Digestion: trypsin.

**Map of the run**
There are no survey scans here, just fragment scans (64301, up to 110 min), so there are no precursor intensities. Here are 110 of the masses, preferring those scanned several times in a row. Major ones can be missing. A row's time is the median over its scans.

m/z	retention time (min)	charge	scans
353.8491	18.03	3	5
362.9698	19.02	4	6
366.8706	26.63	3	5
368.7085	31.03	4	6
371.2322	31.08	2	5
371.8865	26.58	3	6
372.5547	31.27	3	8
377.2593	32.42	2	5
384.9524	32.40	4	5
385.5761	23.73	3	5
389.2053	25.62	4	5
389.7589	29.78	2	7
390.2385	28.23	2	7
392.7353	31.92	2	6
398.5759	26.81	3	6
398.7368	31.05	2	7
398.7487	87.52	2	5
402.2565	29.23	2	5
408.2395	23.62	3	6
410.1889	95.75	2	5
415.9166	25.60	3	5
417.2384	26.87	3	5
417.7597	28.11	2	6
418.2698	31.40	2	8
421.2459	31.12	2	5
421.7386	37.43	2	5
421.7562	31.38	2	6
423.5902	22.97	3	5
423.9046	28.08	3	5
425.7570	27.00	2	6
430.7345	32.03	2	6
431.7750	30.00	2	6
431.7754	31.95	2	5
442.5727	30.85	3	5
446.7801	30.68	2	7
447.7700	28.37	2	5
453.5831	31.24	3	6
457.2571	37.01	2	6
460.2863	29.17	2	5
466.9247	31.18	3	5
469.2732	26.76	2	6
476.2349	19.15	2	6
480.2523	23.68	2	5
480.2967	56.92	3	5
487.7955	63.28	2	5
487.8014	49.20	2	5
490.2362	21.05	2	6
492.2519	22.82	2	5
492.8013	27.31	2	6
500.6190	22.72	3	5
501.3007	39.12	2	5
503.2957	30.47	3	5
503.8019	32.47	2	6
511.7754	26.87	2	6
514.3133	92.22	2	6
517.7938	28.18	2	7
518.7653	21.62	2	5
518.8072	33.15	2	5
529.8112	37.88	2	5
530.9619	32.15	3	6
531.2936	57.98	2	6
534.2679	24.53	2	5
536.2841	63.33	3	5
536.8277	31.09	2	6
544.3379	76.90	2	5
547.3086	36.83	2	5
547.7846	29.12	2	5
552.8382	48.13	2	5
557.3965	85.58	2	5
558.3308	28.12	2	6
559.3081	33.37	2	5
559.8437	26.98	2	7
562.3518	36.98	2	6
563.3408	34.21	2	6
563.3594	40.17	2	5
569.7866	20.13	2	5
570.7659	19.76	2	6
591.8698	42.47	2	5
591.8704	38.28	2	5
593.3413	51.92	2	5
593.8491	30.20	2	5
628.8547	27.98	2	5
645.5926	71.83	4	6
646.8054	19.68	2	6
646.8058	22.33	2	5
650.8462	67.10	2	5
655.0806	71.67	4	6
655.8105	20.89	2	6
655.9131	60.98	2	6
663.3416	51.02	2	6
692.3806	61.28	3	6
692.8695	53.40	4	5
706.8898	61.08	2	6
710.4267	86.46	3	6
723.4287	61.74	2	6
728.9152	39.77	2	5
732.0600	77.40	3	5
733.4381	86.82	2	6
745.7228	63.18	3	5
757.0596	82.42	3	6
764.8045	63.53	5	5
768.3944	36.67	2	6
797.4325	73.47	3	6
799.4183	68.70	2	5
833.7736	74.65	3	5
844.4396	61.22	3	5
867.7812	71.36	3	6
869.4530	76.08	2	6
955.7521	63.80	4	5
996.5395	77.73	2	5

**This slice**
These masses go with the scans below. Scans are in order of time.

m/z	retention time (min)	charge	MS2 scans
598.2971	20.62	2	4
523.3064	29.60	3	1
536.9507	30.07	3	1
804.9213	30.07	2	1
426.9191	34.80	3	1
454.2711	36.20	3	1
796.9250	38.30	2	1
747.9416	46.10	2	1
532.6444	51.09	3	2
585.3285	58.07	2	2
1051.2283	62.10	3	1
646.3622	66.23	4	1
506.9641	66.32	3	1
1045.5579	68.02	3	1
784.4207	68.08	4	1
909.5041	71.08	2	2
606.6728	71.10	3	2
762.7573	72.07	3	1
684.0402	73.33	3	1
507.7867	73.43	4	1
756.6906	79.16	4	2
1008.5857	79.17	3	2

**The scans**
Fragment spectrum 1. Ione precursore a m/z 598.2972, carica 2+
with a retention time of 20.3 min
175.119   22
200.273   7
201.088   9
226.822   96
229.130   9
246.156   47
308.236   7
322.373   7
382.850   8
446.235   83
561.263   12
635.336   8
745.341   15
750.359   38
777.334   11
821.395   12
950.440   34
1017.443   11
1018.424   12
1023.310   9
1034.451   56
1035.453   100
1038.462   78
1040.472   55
Candidate peptides:
1. [TMTpro]-NSEDAEAR (firm)
Assigned peaks:
- y1, 175.12
- y2-NH3, 229.13
- y2, 246.16
- y4, 446.24
- y5, 561.26
- b3, 635.34
- b4, 750.36
- y7, 777.33
- b5, 821.40
- b6, 950.44

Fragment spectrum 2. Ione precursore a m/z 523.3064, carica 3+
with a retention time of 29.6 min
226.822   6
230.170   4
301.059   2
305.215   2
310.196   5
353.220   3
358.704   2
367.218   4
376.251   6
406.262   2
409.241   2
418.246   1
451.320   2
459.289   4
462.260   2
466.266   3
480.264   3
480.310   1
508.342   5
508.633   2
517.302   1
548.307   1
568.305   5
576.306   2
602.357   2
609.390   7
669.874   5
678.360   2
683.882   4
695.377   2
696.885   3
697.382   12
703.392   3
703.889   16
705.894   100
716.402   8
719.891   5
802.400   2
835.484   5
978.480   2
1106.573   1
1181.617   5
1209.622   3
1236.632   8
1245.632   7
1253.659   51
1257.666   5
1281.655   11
Candidate peptides:
1. [TMTpro]-TGRNPQ[Deamidated]TGK[TMTpro] (firm)
Assigned peaks:
- intact tag, 305.22
- b3(2+), 310.20
- b4-NH3(2+), 358.70
- b4(2+), 367.22
- b1, 406.26
- y5-H2O(2+), 409.24
- y5(2+), 418.25
- y1, 451.32
- y6-H2O(2+), 466.27
- b6(2+), 480.26
- y2, 508.34
- precursor-H2O(3+), 517.30
- b3-NH3, 602.36
- y3, 609.39
- b4-NH3, 716.40
- y5, 835.48

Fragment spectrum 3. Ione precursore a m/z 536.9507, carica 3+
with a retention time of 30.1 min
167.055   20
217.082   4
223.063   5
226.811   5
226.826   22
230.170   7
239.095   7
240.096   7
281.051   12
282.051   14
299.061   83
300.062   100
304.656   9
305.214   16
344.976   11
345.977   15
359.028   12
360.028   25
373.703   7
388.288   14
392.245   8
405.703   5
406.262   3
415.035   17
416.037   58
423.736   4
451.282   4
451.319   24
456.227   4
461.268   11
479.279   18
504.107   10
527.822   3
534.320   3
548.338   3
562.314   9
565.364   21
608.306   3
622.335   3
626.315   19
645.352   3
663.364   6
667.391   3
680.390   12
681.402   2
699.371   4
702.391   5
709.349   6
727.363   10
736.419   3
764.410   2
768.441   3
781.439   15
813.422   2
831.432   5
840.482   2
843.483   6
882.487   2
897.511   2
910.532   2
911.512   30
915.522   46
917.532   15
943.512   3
Candidate peptides:
1. [TMTpro]-SSM[Oxidation]TTTDNK[TMTpro] (firm)
Assigned peaks:
- intact tag, 305.21
- b1, 392.25
- a2, 451.28
- y1, 451.32
- b2-H2O, 461.27
- b2, 479.28
- y2-NH3, 548.34
- b3-CH4SO, 562.31
- y2, 565.36
- b3-H2O, 608.31
- b3, 626.32
- y3-NH3, 663.36
- y3, 680.39
- a4, 699.37
- b4-H2O, 709.35
- b4, 727.36
- y4-NH3, 764.41
- y4, 781.44
- y5, 882.49

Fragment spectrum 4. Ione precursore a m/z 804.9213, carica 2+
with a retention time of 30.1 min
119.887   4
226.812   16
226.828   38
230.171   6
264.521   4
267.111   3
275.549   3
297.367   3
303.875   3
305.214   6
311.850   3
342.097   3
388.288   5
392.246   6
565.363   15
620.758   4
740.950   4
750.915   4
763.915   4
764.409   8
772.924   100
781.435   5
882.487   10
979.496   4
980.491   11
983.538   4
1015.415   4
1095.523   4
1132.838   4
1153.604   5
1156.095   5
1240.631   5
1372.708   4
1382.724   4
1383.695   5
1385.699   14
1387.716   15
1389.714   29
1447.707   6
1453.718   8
The same neutral mass as scan 3, in a different charge state and at about the same time. Shared peaks include that scan's b1, y2, y4 and y5.
Candidate peptides:
1. [TMTpro]-SSM[Oxidation]TTTDNK[TMTpro] (good)
Assigned peaks:
- intact tag, 305.21
- b1, 392.25
- y2, 565.36
- y4-NH3, 764.41
- precursor-CH4SO(2+), 772.92
- y4, 781.44
- y5, 882.49
- b7-CH4SO, 980.49
- y6, 983.54
- y8-CH4SO, 1153.60

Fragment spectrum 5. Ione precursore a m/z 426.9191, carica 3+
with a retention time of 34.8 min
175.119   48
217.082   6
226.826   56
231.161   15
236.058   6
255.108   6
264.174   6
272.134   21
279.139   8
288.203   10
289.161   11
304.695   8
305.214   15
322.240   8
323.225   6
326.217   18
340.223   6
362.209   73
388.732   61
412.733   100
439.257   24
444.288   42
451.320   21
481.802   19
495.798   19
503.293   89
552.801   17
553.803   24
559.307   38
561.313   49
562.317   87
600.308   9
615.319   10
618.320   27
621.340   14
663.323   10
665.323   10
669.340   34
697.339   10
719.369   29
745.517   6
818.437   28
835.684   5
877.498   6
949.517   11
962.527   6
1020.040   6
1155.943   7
Candidate peptides:
1. [TMTpro]-RVTDTLNR (firm)
Assigned peaks:
- y1, 175.12
- b1(2+), 231.16
- y2-NH3, 272.13
- y2, 289.16
- intact tag, 305.21
- b4(2+), 388.73
- b5(2+), 439.26
- b6(2+), 495.80
- y4, 503.29
- y5-H2O, 600.31
- y5, 618.32
- y6, 719.37
- y7, 818.44
- b5, 877.50

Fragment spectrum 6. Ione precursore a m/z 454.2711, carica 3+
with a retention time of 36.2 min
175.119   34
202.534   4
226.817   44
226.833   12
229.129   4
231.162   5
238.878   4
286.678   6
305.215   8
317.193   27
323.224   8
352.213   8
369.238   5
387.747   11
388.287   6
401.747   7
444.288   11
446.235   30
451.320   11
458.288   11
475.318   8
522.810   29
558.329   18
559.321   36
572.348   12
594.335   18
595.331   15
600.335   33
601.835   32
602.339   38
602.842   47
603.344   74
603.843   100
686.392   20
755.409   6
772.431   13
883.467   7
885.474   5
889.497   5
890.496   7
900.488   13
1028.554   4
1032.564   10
Candidate peptides:
1. [TMTpro]-RQNVLEAAR (firm)
Assigned peaks:
- y1, 175.12
- y2-NH3, 229.13
- b1(2+), 231.16
- b2-NH3(2+), 286.68
- intact tag, 305.22
- y3, 317.19
- b3(2+), 352.21
- b4(2+), 401.75
- y4, 446.24
- b5(2+), 458.29
- b6(2+), 522.81
- b7(2+), 558.33
- y5, 559.32
- b2-NH3, 572.35
- b3-NH3, 686.39
- y7-NH3, 755.41
- y7, 772.43
- y8-NH3, 883.47
- y8, 900.49

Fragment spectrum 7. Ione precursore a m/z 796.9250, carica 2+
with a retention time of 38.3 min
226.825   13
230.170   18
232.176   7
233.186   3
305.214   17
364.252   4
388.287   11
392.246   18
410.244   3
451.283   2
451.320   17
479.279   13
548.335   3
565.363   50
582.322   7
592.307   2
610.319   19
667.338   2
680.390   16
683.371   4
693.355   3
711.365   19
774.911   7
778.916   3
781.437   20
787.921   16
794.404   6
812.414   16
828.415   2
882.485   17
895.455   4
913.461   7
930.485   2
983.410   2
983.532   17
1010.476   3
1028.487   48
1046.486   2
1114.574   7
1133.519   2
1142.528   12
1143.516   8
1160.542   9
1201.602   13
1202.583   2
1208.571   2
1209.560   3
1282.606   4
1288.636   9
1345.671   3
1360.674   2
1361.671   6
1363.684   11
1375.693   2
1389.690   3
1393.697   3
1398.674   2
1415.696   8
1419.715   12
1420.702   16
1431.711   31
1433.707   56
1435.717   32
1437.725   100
Compared with scan 4, the neutral mass is about 15.99 Da lighter. Recurring here: scan 4's b1, y2, y4, y5 and y6.
Candidate peptides:
1. [TMTpro]-SSMTTTDNK[TMTpro] (firm)
Assigned peaks:
- intact tag, 305.21
- a1, 364.25
- b1, 392.25
- a2, 451.28
- y1, 451.32
- b2, 479.28
- y2-NH3, 548.34
- y2, 565.36
- a3, 582.32
- b3-H2O, 592.31
- b3, 610.32
- y3, 680.39
- a4, 683.37
- b4-H2O, 693.36
- b4, 711.37
- y4, 781.44
- precursor-H2O(2+), 787.92
- b5-H2O, 794.40
- b5, 812.41
- y5, 882.49
- b6-H2O, 895.46
- b6, 913.46
- y6, 983.53
- b7-H2O, 1010.48
- b7, 1028.49
- y7, 1114.57
- b8, 1142.53
- y8, 1201.60

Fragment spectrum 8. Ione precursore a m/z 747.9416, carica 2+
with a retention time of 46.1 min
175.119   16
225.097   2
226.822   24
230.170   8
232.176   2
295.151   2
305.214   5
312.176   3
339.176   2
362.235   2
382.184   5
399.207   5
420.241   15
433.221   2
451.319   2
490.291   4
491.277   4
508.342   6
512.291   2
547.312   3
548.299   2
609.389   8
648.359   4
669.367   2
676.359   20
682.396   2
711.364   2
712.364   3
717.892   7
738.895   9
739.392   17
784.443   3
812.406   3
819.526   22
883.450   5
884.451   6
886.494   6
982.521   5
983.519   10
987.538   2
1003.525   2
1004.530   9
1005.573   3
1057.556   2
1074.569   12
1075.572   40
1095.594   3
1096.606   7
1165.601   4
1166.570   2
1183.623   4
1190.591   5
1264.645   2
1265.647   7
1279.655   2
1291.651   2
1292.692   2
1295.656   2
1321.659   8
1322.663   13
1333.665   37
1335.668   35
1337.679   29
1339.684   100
Candidate peptides:
1. [TMTpro]-GQGEPLTGK[TMTpro] (good)
Assigned peaks:
- intact tag, 305.21
- b1, 362.24
- y1, 451.32
- b2, 490.29
- y2, 508.34
- b3, 547.31
- y3, 609.39
- a4, 648.36
- b4, 676.36
- y5, 819.53
- b6, 886.49
- b7, 987.54
- y7, 1005.57
Probably co-isolated: [TMTpro]-DAGYTAVISHR [z=2] - y1 175.12, y2 312.18, y3 399.21, b2 491.28, y4 512.29, b3 548.30, y6 682.40, b4 711.36, b5 812.41, b6 883.45, b7 982.52, y9 1003.53, y10 1074.57, b8 1095.59

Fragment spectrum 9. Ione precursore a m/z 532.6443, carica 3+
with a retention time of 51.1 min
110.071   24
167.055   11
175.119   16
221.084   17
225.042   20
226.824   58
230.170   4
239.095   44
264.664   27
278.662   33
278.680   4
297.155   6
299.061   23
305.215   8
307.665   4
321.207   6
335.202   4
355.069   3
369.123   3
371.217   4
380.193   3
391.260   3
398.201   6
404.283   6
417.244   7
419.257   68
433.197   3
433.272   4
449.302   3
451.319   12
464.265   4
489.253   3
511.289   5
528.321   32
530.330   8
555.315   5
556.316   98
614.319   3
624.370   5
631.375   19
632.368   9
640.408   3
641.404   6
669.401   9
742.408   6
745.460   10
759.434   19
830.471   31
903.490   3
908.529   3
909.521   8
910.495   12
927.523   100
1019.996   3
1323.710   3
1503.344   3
Candidate peptides:
1. [TMTpro]-NHIPAQTLIER (firm)
Assigned peaks:
- imm H, 110.07
- y1, 175.12
- b2(2+), 278.66
- internal PAQ, 297.16
- intact tag, 305.22
- b3(2+), 335.20
- y6-H2O(2+), 371.22
- a1, 391.26
- internal PAQT, 398.20
- y3, 417.24
- b1, 419.26
- y8(2+), 464.27
- internal PAQTL, 511.29
- a2, 528.32
- y4, 530.33
- b2, 556.32
- internal PAQTLI, 624.37
- y5, 631.38
- a3, 641.40
- b3, 669.40
- y6-NH3, 742.41
- y6, 759.43
- y7, 830.47
- y8-H2O, 909.52
- y8-NH3, 910.50
- y8, 927.52

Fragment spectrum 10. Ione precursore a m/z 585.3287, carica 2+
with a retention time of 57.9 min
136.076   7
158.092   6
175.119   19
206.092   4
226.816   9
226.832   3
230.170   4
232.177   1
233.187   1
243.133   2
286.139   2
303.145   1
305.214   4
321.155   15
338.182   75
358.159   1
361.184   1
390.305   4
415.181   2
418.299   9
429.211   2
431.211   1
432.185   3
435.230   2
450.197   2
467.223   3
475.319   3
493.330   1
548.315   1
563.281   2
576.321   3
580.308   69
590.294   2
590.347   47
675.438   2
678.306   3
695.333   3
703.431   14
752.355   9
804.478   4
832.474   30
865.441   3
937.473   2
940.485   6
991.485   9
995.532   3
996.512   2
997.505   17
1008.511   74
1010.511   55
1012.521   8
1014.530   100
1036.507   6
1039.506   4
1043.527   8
Candidate peptides:
1. [TMTpro]-LGDIEYR (firm)
Assigned peaks:
- imm Y, 136.08
- y1-NH3, 158.09
- y1, 175.12
- internal IE, 243.13
- internal GDI, 286.14
- intact tag, 305.21
- y2-NH3, 321.16
- y2, 338.18
- internal DIE, 358.16
- a1, 390.31
- internal GDIE, 415.18
- b1, 418.30
- y3-NH3, 450.20
- y3, 467.22
- b2, 475.32
- y4-NH3, 563.28
- precursor-H2O(2+), 576.32
- y4, 580.31
- b3, 590.35
- a4, 675.44
- y5-NH3, 678.31
- y5, 695.33
- b4, 703.43
- y6, 752.36
- a5, 804.48
- b5, 832.47
- b6, 995.53

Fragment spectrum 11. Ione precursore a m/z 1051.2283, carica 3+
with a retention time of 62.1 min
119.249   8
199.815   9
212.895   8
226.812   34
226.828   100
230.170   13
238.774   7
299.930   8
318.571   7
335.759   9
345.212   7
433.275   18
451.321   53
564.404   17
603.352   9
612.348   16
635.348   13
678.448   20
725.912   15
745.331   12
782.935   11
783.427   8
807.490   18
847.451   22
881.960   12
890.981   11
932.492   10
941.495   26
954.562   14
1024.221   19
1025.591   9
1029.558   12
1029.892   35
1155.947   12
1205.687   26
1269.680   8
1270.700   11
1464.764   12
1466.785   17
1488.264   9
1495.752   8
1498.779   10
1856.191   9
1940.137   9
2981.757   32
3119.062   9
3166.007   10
Candidate peptides:
1. [TMTpro]-QGEGK[TMTpro]DLNNESTPM[Oxidation]AFENIK[TMTpro] as its M+1 isotope (good)
2. [TMTpro]-QGEGK[TMTpro]DLNNESTP[Oxidation]MAFENIK[TMTpro] as its M+1 isotope (speculative)
Too few site-determining ions to place the modification firmly.
Assigned peaks (first sequence):
- b1, 433.28
- y1, 451.32
- y2, 564.40
- b6-H2O(2+), 603.35
- b6(2+), 612.35
- y8(2+), 635.35
- y3, 678.45
- b8(2+), 725.91
- b9(2+), 782.94
- y4, 807.49
- b10(2+), 847.45
- b11-H2O(2+), 881.96
- b11(2+), 890.98
- b12-H2O(2+), 932.49
- b12(2+), 941.50
- y5, 954.56
- y6, 1025.59
- precursor-CH4SO(3+), 1029.56
- precursor-CH4SO(3+) isotope, 1029.89
- b6-H2O, 1205.69
- y8, 1269.68

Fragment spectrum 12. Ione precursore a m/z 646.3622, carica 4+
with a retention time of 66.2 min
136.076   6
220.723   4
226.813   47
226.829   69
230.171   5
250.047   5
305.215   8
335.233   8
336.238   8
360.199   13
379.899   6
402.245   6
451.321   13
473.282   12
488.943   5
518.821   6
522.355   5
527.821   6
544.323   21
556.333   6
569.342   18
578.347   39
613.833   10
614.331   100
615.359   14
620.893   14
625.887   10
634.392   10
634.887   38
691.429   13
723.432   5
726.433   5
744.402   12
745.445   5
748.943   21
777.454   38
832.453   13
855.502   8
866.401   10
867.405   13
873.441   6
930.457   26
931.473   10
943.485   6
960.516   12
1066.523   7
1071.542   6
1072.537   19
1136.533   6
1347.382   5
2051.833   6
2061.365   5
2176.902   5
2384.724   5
Candidate peptides:
1. [TMTpro]-K[TMTpro]DTTTIIDGVGEEAAIQGR (firm)
Assigned peaks:
- intact tag, 305.22
- y3, 360.20
- y4, 473.28
- b4-H2O(2+), 518.82
- b4(2+), 527.82
- y5, 544.32
- b5-H2O(2+), 569.34
- b5(2+), 578.35
- y6, 615.36
- b6-H2O(2+), 625.89
- b6(2+), 634.89
- b7(2+), 691.43
- y7, 744.40
- b8(2+), 748.94
- b9(2+), 777.45
- b11(2+), 855.50
- y8, 873.44
- y9, 930.46

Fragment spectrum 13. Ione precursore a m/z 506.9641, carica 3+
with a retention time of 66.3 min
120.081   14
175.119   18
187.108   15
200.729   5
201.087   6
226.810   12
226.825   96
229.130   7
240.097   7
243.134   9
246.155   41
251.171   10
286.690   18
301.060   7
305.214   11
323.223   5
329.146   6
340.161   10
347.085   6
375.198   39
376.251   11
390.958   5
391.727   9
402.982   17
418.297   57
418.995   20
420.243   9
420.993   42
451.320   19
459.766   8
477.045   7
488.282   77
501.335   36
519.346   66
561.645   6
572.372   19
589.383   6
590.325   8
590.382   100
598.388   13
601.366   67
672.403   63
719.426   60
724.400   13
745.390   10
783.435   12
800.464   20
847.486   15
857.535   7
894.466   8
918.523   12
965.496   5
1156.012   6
Candidate peptides:
1. [TMTpro]-ITAEQALIEAR (firm)
Assigned peaks:
- y1, 175.12
- internal AE, 201.09
- y2-NH3, 229.13
- internal IE, 243.13
- y2, 246.16
- intact tag, 305.21
- internal AEQ, 329.15
- y3, 375.20
- y7-H2O(2+), 391.73
- b1, 418.30
- y4, 488.28
- b2-H2O, 501.34
- b2, 519.35
- b3-H2O, 572.37
- b3, 590.38
- y5, 601.37
- y6, 672.40
- b4, 719.43
- y7-NH3, 783.44
- y7, 800.46
- b5, 847.49
- b6, 918.52

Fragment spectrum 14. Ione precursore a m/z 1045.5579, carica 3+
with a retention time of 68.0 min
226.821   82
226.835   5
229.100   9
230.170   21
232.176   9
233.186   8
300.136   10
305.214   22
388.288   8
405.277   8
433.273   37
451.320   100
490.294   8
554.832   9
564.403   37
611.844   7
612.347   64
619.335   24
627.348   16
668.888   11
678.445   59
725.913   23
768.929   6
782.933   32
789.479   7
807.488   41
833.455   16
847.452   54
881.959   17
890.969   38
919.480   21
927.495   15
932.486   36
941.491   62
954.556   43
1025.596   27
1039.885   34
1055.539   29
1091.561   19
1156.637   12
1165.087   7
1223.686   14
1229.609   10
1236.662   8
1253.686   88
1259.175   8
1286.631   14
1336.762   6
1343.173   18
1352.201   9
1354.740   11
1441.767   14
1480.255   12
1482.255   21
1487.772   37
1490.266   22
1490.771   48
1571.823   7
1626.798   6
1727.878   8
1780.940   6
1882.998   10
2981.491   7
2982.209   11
Candidate peptides:
1. [TMTpro]-QGEGK[TMTpro]DLNNESTPMAFENIK[TMTpro] (firm)
Assigned peaks:
- internal PM, 229.10
- internal PMA, 300.14
- intact tag, 305.21
- a1, 405.28
- b1, 433.27
- y1, 451.32
- b2, 490.29
- b5(2+), 554.83
- y2, 564.40
- b6(2+), 612.35
- b3, 619.34
- y8(2+), 627.35
- b7(2+), 668.89
- y3, 678.45
- b8(2+), 725.91
- b9(2+), 782.93
- y4-H2O, 789.48
- y4, 807.49
- b10(2+), 847.45
- b11-H2O(2+), 881.96
- b11(2+), 890.97
- b12-H2O(2+), 932.49
- b12(2+), 941.49
- y5, 954.56
- y6, 1025.60
- precursor-NH3(3+), 1039.89
- b14(2+), 1055.54
- y7, 1156.64
- b6, 1223.69
- y8-NH3, 1236.66
- y8, 1253.69
- b7, 1336.76
- y9, 1354.74
- y10, 1441.77
- b11, 1780.94

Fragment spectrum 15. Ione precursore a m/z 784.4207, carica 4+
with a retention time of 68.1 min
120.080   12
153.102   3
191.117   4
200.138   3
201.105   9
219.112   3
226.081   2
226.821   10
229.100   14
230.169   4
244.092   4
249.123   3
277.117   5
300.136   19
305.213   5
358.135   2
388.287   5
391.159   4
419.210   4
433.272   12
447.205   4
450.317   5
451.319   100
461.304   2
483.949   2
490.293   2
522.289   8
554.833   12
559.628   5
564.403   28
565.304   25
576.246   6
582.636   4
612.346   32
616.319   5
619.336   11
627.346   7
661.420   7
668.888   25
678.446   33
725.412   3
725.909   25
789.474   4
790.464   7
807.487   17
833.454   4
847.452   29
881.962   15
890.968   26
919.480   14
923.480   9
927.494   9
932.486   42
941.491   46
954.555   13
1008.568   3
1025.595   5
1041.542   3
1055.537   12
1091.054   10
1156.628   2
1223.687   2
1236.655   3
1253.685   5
Same neutral mass as scan 14, in a different charge state and at about the same time. Recurring here: that scan's y2, y3, y4, y5, y6, y7, y8 and y8(2+).
Candidate peptides:
1. [TMTpro]-QGEGK[TMTpro]DLNNESTPMAFENIK[TMTpro] (firm)
Assigned peaks:
- imm F, 120.08
- internal AF-CO, 191.12
- internal PM-CO, 201.11
- internal AF, 219.11
- internal NE-H2O, 226.08
- internal PM, 229.10
- internal NE, 244.09
- internal FE-CO, 249.12
- internal FE, 277.12
- internal PMA, 300.14
- intact tag, 305.21
- internal NNE, 358.14
- internal FEN, 391.16
- b1, 433.27
- internal PMAF, 447.21
- y1, 451.32
- b2, 490.29
- b5(2+), 554.83
- y2, 564.40
- internal PMAFE, 576.25
- b6(2+), 612.35
- b3, 619.34
- y8(2+), 627.35
- y3-NH3, 661.42
- b7(2+), 668.89
- y3, 678.45
- b8(2+), 725.91
- y4-H2O, 789.47
- y4-NH3, 790.46
- y4, 807.49
- b10(2+), 847.45
- b11-H2O(2+), 881.96
- b11(2+), 890.97
- b12-H2O(2+), 932.49
- b12(2+), 941.49
- y5, 954.56
- y6-NH3, 1008.57
- y6, 1025.60
- b14(2+), 1055.54
- b15(2+), 1091.05
- y7, 1156.63
- b6, 1223.69
- y8-NH3, 1236.66
- y8, 1253.69

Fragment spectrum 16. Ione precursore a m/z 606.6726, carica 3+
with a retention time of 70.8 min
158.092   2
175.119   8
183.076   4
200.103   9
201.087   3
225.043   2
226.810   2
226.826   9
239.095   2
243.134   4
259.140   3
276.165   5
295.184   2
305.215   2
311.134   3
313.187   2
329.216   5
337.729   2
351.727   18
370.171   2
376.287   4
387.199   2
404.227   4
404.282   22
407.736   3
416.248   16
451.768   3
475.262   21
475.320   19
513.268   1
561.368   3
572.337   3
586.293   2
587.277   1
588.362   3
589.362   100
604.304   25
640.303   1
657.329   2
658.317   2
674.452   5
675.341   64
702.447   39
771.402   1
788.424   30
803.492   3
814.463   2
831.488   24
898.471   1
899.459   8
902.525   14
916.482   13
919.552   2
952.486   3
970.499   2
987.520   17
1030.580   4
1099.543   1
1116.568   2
Candidate peptides:
1. [TMTpro]-VANLEAQLAEAQTR (firm)
Assigned peaks:
- y1-NH3, 158.09
- y1, 175.12
- internal EA-H2O, 183.08
- internal AQ, 200.10
- internal EA, 201.09
- internal LE, 243.13
- y2-NH3, 259.14
- y2, 276.17
- intact tag, 305.22
- internal AQL, 313.19
- a1, 376.29
- y3-NH3, 387.20
- y3, 404.23
- b1, 404.28
- y4, 475.26
- b2, 475.32
- a3, 561.37
- b3-NH3, 572.34
- y5-H2O, 586.29
- y5-NH3, 587.28
- b3, 589.36
- y5, 604.30
- y6-H2O, 657.33
- y6-NH3, 658.32
- a4, 674.45
- y6, 675.34
- b4, 702.45
- y7-NH3, 771.40
- y7, 788.42
- a5, 803.49
- b5-NH3, 814.46
- b5, 831.49
- y8-H2O, 898.47
- y8-NH3, 899.46
- b6, 902.53
- y8, 916.48
- y9-NH3, 970.50
- y9, 987.52
- b7, 1030.58
- y10-NH3, 1099.54
- y10, 1116.57

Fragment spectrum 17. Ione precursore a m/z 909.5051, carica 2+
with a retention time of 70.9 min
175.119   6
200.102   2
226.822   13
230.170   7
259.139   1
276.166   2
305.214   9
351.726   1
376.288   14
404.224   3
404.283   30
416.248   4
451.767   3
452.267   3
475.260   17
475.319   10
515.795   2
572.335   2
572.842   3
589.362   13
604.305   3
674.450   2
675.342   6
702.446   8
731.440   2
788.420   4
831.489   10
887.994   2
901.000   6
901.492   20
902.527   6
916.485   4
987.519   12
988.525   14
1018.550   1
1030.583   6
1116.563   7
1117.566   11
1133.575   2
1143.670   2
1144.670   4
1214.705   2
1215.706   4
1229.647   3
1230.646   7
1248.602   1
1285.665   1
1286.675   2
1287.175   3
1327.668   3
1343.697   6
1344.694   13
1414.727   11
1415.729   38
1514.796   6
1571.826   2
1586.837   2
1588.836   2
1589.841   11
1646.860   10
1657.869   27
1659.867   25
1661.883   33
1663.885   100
Same neutral mass as scan 16, at another charge and at about the same time. Recurring here: that scan's y3, y4, y5, y6, y7, y8, y9 and y10.
Candidate peptides:
1. [TMTpro]-VANLEAQLAEAQTR (firm)
Assigned peaks:
- y1, 175.12
- y2-NH3, 259.14
- y2, 276.17
- intact tag, 305.21
- a1, 376.29
- y3, 404.22
- b1, 404.28
- y4, 475.26
- b2, 475.32
- b3-NH3, 572.34
- b3, 589.36
- y5, 604.31
- a4, 674.45
- y6, 675.34
- b4, 702.45
- y7, 788.42
- b5, 831.49
- precursor-NH3(2+), 901.00
- b6, 902.53
- y8, 916.49
- y9, 987.52
- y9 isotope, 988.53
- b7, 1030.58
- y10, 1116.56
- b8, 1143.67
- b9, 1214.71
- y11, 1229.65
- y12, 1343.70
- y13, 1414.73

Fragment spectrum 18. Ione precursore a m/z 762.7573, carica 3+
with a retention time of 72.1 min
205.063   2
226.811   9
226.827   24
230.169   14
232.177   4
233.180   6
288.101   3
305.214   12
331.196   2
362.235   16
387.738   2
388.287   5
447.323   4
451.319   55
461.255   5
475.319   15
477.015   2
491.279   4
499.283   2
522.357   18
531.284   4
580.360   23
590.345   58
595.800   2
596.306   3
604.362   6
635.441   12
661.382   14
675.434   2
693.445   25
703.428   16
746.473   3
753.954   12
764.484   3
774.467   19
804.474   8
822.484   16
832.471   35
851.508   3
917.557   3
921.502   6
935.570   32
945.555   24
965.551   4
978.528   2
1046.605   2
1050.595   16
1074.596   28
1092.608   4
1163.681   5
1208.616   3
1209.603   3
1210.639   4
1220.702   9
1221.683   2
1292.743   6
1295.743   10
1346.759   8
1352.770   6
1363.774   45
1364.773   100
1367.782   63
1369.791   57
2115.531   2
Candidate peptides:
1. [TMTpro]-GELGIM[Oxidation]GTELNSELAK[TMTpro] (firm)
Assigned peaks:
- intact tag, 305.21
- b1, 362.24
- y1, 451.32
- b2, 491.28
- y2, 522.36
- b3, 604.36
- y3, 635.44
- b4, 661.38
- y4-H2O, 746.47
- y4, 764.48
- b5, 774.47
- y5, 851.51
- b6, 921.50
- y6, 965.55
- b7, 978.53
- b9, 1208.62
Probably co-isolated: [TMTpro]-GIDLELEK[TMTpro] [z=2] - b2 475.32, y2 580.36, b3 590.35, y3 693.45, b4 703.43, y4 822.48, b5 832.47, y5 935.57, b6 945.56, y6 1050.60, b7 1074.60, y7 1163.68

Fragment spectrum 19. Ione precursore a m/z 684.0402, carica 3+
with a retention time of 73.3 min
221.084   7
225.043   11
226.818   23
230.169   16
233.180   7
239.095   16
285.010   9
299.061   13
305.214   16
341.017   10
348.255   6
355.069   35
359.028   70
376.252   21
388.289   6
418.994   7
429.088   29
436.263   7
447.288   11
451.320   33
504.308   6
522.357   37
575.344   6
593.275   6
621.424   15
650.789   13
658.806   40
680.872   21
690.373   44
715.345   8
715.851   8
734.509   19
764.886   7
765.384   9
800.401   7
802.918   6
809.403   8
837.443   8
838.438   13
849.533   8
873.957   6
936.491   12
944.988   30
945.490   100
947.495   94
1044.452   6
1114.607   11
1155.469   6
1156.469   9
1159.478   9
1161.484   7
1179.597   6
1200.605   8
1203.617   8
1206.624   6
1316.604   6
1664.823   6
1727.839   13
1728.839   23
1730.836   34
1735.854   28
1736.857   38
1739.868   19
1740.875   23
Candidate peptides:
1. [TMTpro]-AAGADFVGADDLVAK[TMTpro] and a sodium ion in place of a proton (+21.982 Da), position not fixed by the fragments (good)
Assigned peaks:
- intact tag, 305.21
- a1, 348.26
- b1, 376.25
- y5(2+), 436.26
- b2, 447.29
- y1, 451.32
- b3, 504.31
- y2, 522.36
- b4, 575.34
- y3, 621.42
- y10(2+), 680.87
- b5, 690.37
- y4, 734.51
- b6, 837.44
- y8, 1114.61
- b10, 1179.60
- b11, 1316.60

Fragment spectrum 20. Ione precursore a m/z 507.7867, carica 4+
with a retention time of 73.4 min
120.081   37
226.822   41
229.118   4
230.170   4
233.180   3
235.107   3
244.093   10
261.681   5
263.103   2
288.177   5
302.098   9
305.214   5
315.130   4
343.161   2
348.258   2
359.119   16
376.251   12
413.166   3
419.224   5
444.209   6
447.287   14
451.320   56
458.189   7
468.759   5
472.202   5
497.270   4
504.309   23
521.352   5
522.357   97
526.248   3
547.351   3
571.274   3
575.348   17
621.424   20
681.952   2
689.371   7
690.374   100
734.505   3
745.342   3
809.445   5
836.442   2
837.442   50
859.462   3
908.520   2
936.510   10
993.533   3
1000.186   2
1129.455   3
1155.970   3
Compared with scan 19, this peptide measures about 21.98 Da lighter. Recurring here: scan 19's b3, b4, b5, b6, y1, y2, y3 and y4.
Candidate peptides:
1. [TMTpro]-AAGADFVGADDLVAK[TMTpro] (firm)
Assigned peaks:
- imm F, 120.08
- internal DL, 229.12
- internal DF-CO, 235.11
- internal GAD, 244.09
- y2(2+), 261.68
- internal DF, 263.10
- internal ADD, 302.10
- intact tag, 305.21
- internal AGAD, 315.13
- internal VGAD, 343.16
- a1, 348.26
- internal GADD, 359.12
- b1, 376.25
- b2, 447.29
- y1, 451.32
- b3, 504.31
- y2, 522.36
- a4, 547.35
- b4, 575.35
- y3, 621.42
- b5, 690.37
- y4, 734.51
- a6, 809.45
- b6, 837.44
- a7, 908.52
- b7, 936.51
- b8, 993.53

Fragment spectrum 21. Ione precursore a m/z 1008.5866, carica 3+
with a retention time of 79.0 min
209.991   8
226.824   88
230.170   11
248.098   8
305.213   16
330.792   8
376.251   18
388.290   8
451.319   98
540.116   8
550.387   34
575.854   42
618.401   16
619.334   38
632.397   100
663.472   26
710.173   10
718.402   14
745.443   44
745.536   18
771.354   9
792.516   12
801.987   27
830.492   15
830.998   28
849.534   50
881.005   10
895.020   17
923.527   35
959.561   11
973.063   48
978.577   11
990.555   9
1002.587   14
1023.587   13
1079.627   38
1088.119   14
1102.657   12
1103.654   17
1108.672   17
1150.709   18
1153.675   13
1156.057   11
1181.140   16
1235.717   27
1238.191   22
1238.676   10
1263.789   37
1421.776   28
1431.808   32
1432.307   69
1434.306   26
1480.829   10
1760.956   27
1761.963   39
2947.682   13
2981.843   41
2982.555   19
Candidate peptides:
1. [TMTpro]-AQDVK[TMTpro]LPELGEGVTEGELVK[TMTpro] (firm)
Assigned peaks:
- intact tag, 305.21
- b1, 376.25
- y1, 451.32
- y2, 550.39
- b5(2+), 575.85
- b3, 619.33
- b6(2+), 632.40
- y3, 663.47
- b4, 718.40
- b8(2+), 745.44
- y4, 792.52
- b9(2+), 801.99
- b10(2+), 830.49
- b10(2+) isotope, 831.00
- y5, 849.53
- b11(2+), 895.02
- b12(2+), 923.53
- b13(2+), 973.06
- y6, 978.58
- precursor-H2O(3+), 1002.59
- b14(2+), 1023.59
- y7, 1079.63
- b5, 1150.71
- y16(2+), 1153.68
- b17(2+), 1181.14
- y9, 1235.72
- b6, 1263.79
- y11, 1421.78
- y14, 1760.96
- y14 isotope, 1761.96

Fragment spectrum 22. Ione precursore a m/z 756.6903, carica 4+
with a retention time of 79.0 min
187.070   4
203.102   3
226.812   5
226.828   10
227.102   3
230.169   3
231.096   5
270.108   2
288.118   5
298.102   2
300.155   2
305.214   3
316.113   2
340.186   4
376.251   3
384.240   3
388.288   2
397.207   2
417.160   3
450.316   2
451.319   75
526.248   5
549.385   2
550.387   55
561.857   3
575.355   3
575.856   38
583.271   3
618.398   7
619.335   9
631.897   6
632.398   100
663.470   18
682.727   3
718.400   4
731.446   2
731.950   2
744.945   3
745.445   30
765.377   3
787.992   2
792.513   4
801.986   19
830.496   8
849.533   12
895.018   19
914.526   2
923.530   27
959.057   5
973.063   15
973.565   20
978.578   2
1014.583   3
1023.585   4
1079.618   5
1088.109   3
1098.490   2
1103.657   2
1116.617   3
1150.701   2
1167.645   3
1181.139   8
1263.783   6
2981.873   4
The same neutral mass as scan 21, in a different charge state and at about the same time. The peaks in common include that scan's b17(2+), y1, y2, y3, y4, y5, y6 and y7.
Candidate peptides:
1. [TMTpro]-AQDVK[TMTpro]LPELGEGVTEGELVK[TMTpro] (firm)
Assigned peaks:
- internal GE, 187.07
- internal TE-CO, 203.10
- internal PE, 227.10
- internal TE, 231.10
- internal TEG-H2O, 270.11
- internal TEG, 288.12
- internal EGE-H2O, 298.10
- internal ELG, 300.16
- intact tag, 305.21
- internal EGE, 316.11
- internal LPE, 340.19
- b1, 376.25
- internal PELG, 397.21
- internal TEGE, 417.16
- y1, 451.32
- internal PELGE, 526.25
- y2, 550.39
- b5(2+), 575.86
- internal PELGEG, 583.27
- b3, 619.34
- b6(2+), 632.40
- y3, 663.47
- b4, 718.40
- b8(2+), 745.45
- y4, 792.51
- b9(2+), 801.99
- b10(2+), 830.50
- y5, 849.53
- b11(2+), 895.02
- b12-H2O(2+), 914.53
- b12(2+), 923.53
- b13(2+), 973.06
- b13(2+) isotope, 973.57
- y6, 978.58
- b14-H2O(2+), 1014.58
- b14(2+), 1023.59
- y7, 1079.62
- b15(2+), 1088.11
- b16(2+), 1116.62
- b5, 1150.70
- b17(2+), 1181.14
- b6, 1263.78

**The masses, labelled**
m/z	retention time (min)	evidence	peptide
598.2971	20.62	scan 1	[TMTpro]-NSEDAEAR
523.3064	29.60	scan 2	[TMTpro]-TGRNPQ[Deamidated]TGK[TMTpro]
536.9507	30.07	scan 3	[TMTpro]-SSM[Oxidation]TTTDNK[TMTpro]
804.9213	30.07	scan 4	[TMTpro]-SSM[Oxidation]TTTDNK[TMTpro]
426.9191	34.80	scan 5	[TMTpro]-RVTDTLNR
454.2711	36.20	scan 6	[TMTpro]-RQNVLEAAR
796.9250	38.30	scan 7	[TMTpro]-SSMTTTDNK[TMTpro]
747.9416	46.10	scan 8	[TMTpro]-GQGEPLTGK[TMTpro]
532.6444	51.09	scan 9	[TMTpro]-NHIPAQTLIER
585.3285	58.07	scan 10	[TMTpro]-LGDIEYR
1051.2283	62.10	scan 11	[TMTpro]-QGEGK[TMTpro]DLNNESTPM[Oxidation]AFENIK[TMTpro] as its M+1 isotope (site uncertain)
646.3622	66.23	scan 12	[TMTpro]-K[TMTpro]DTTTIIDGVGEEAAIQGR
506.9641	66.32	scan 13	[TMTpro]-ITAEQALIEAR
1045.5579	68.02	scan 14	[TMTpro]-QGEGK[TMTpro]DLNNESTPMAFENIK[TMTpro]
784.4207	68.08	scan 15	[TMTpro]-QGEGK[TMTpro]DLNNESTPMAFENIK[TMTpro]
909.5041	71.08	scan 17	[TMTpro]-VANLEAQLAEAQTR
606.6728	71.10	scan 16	[TMTpro]-VANLEAQLAEAQTR
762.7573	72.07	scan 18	[TMTpro]-GELGIM[Oxidation]GTELNSELAK[TMTpro]
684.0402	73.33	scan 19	[TMTpro]-AAGADFVGADDLVAK[TMTpro] + a sodium ion in place of a proton (+21.982 Da) (site open)
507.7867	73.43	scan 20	[TMTpro]-AAGADFVGADDLVAK[TMTpro]
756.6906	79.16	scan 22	[TMTpro]-AQDVK[TMTpro]LPELGEGVTEGELVK[TMTpro]
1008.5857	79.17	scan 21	[TMTpro]-AQDVK[TMTpro]LPELGEGVTEGELVK[TMTpro]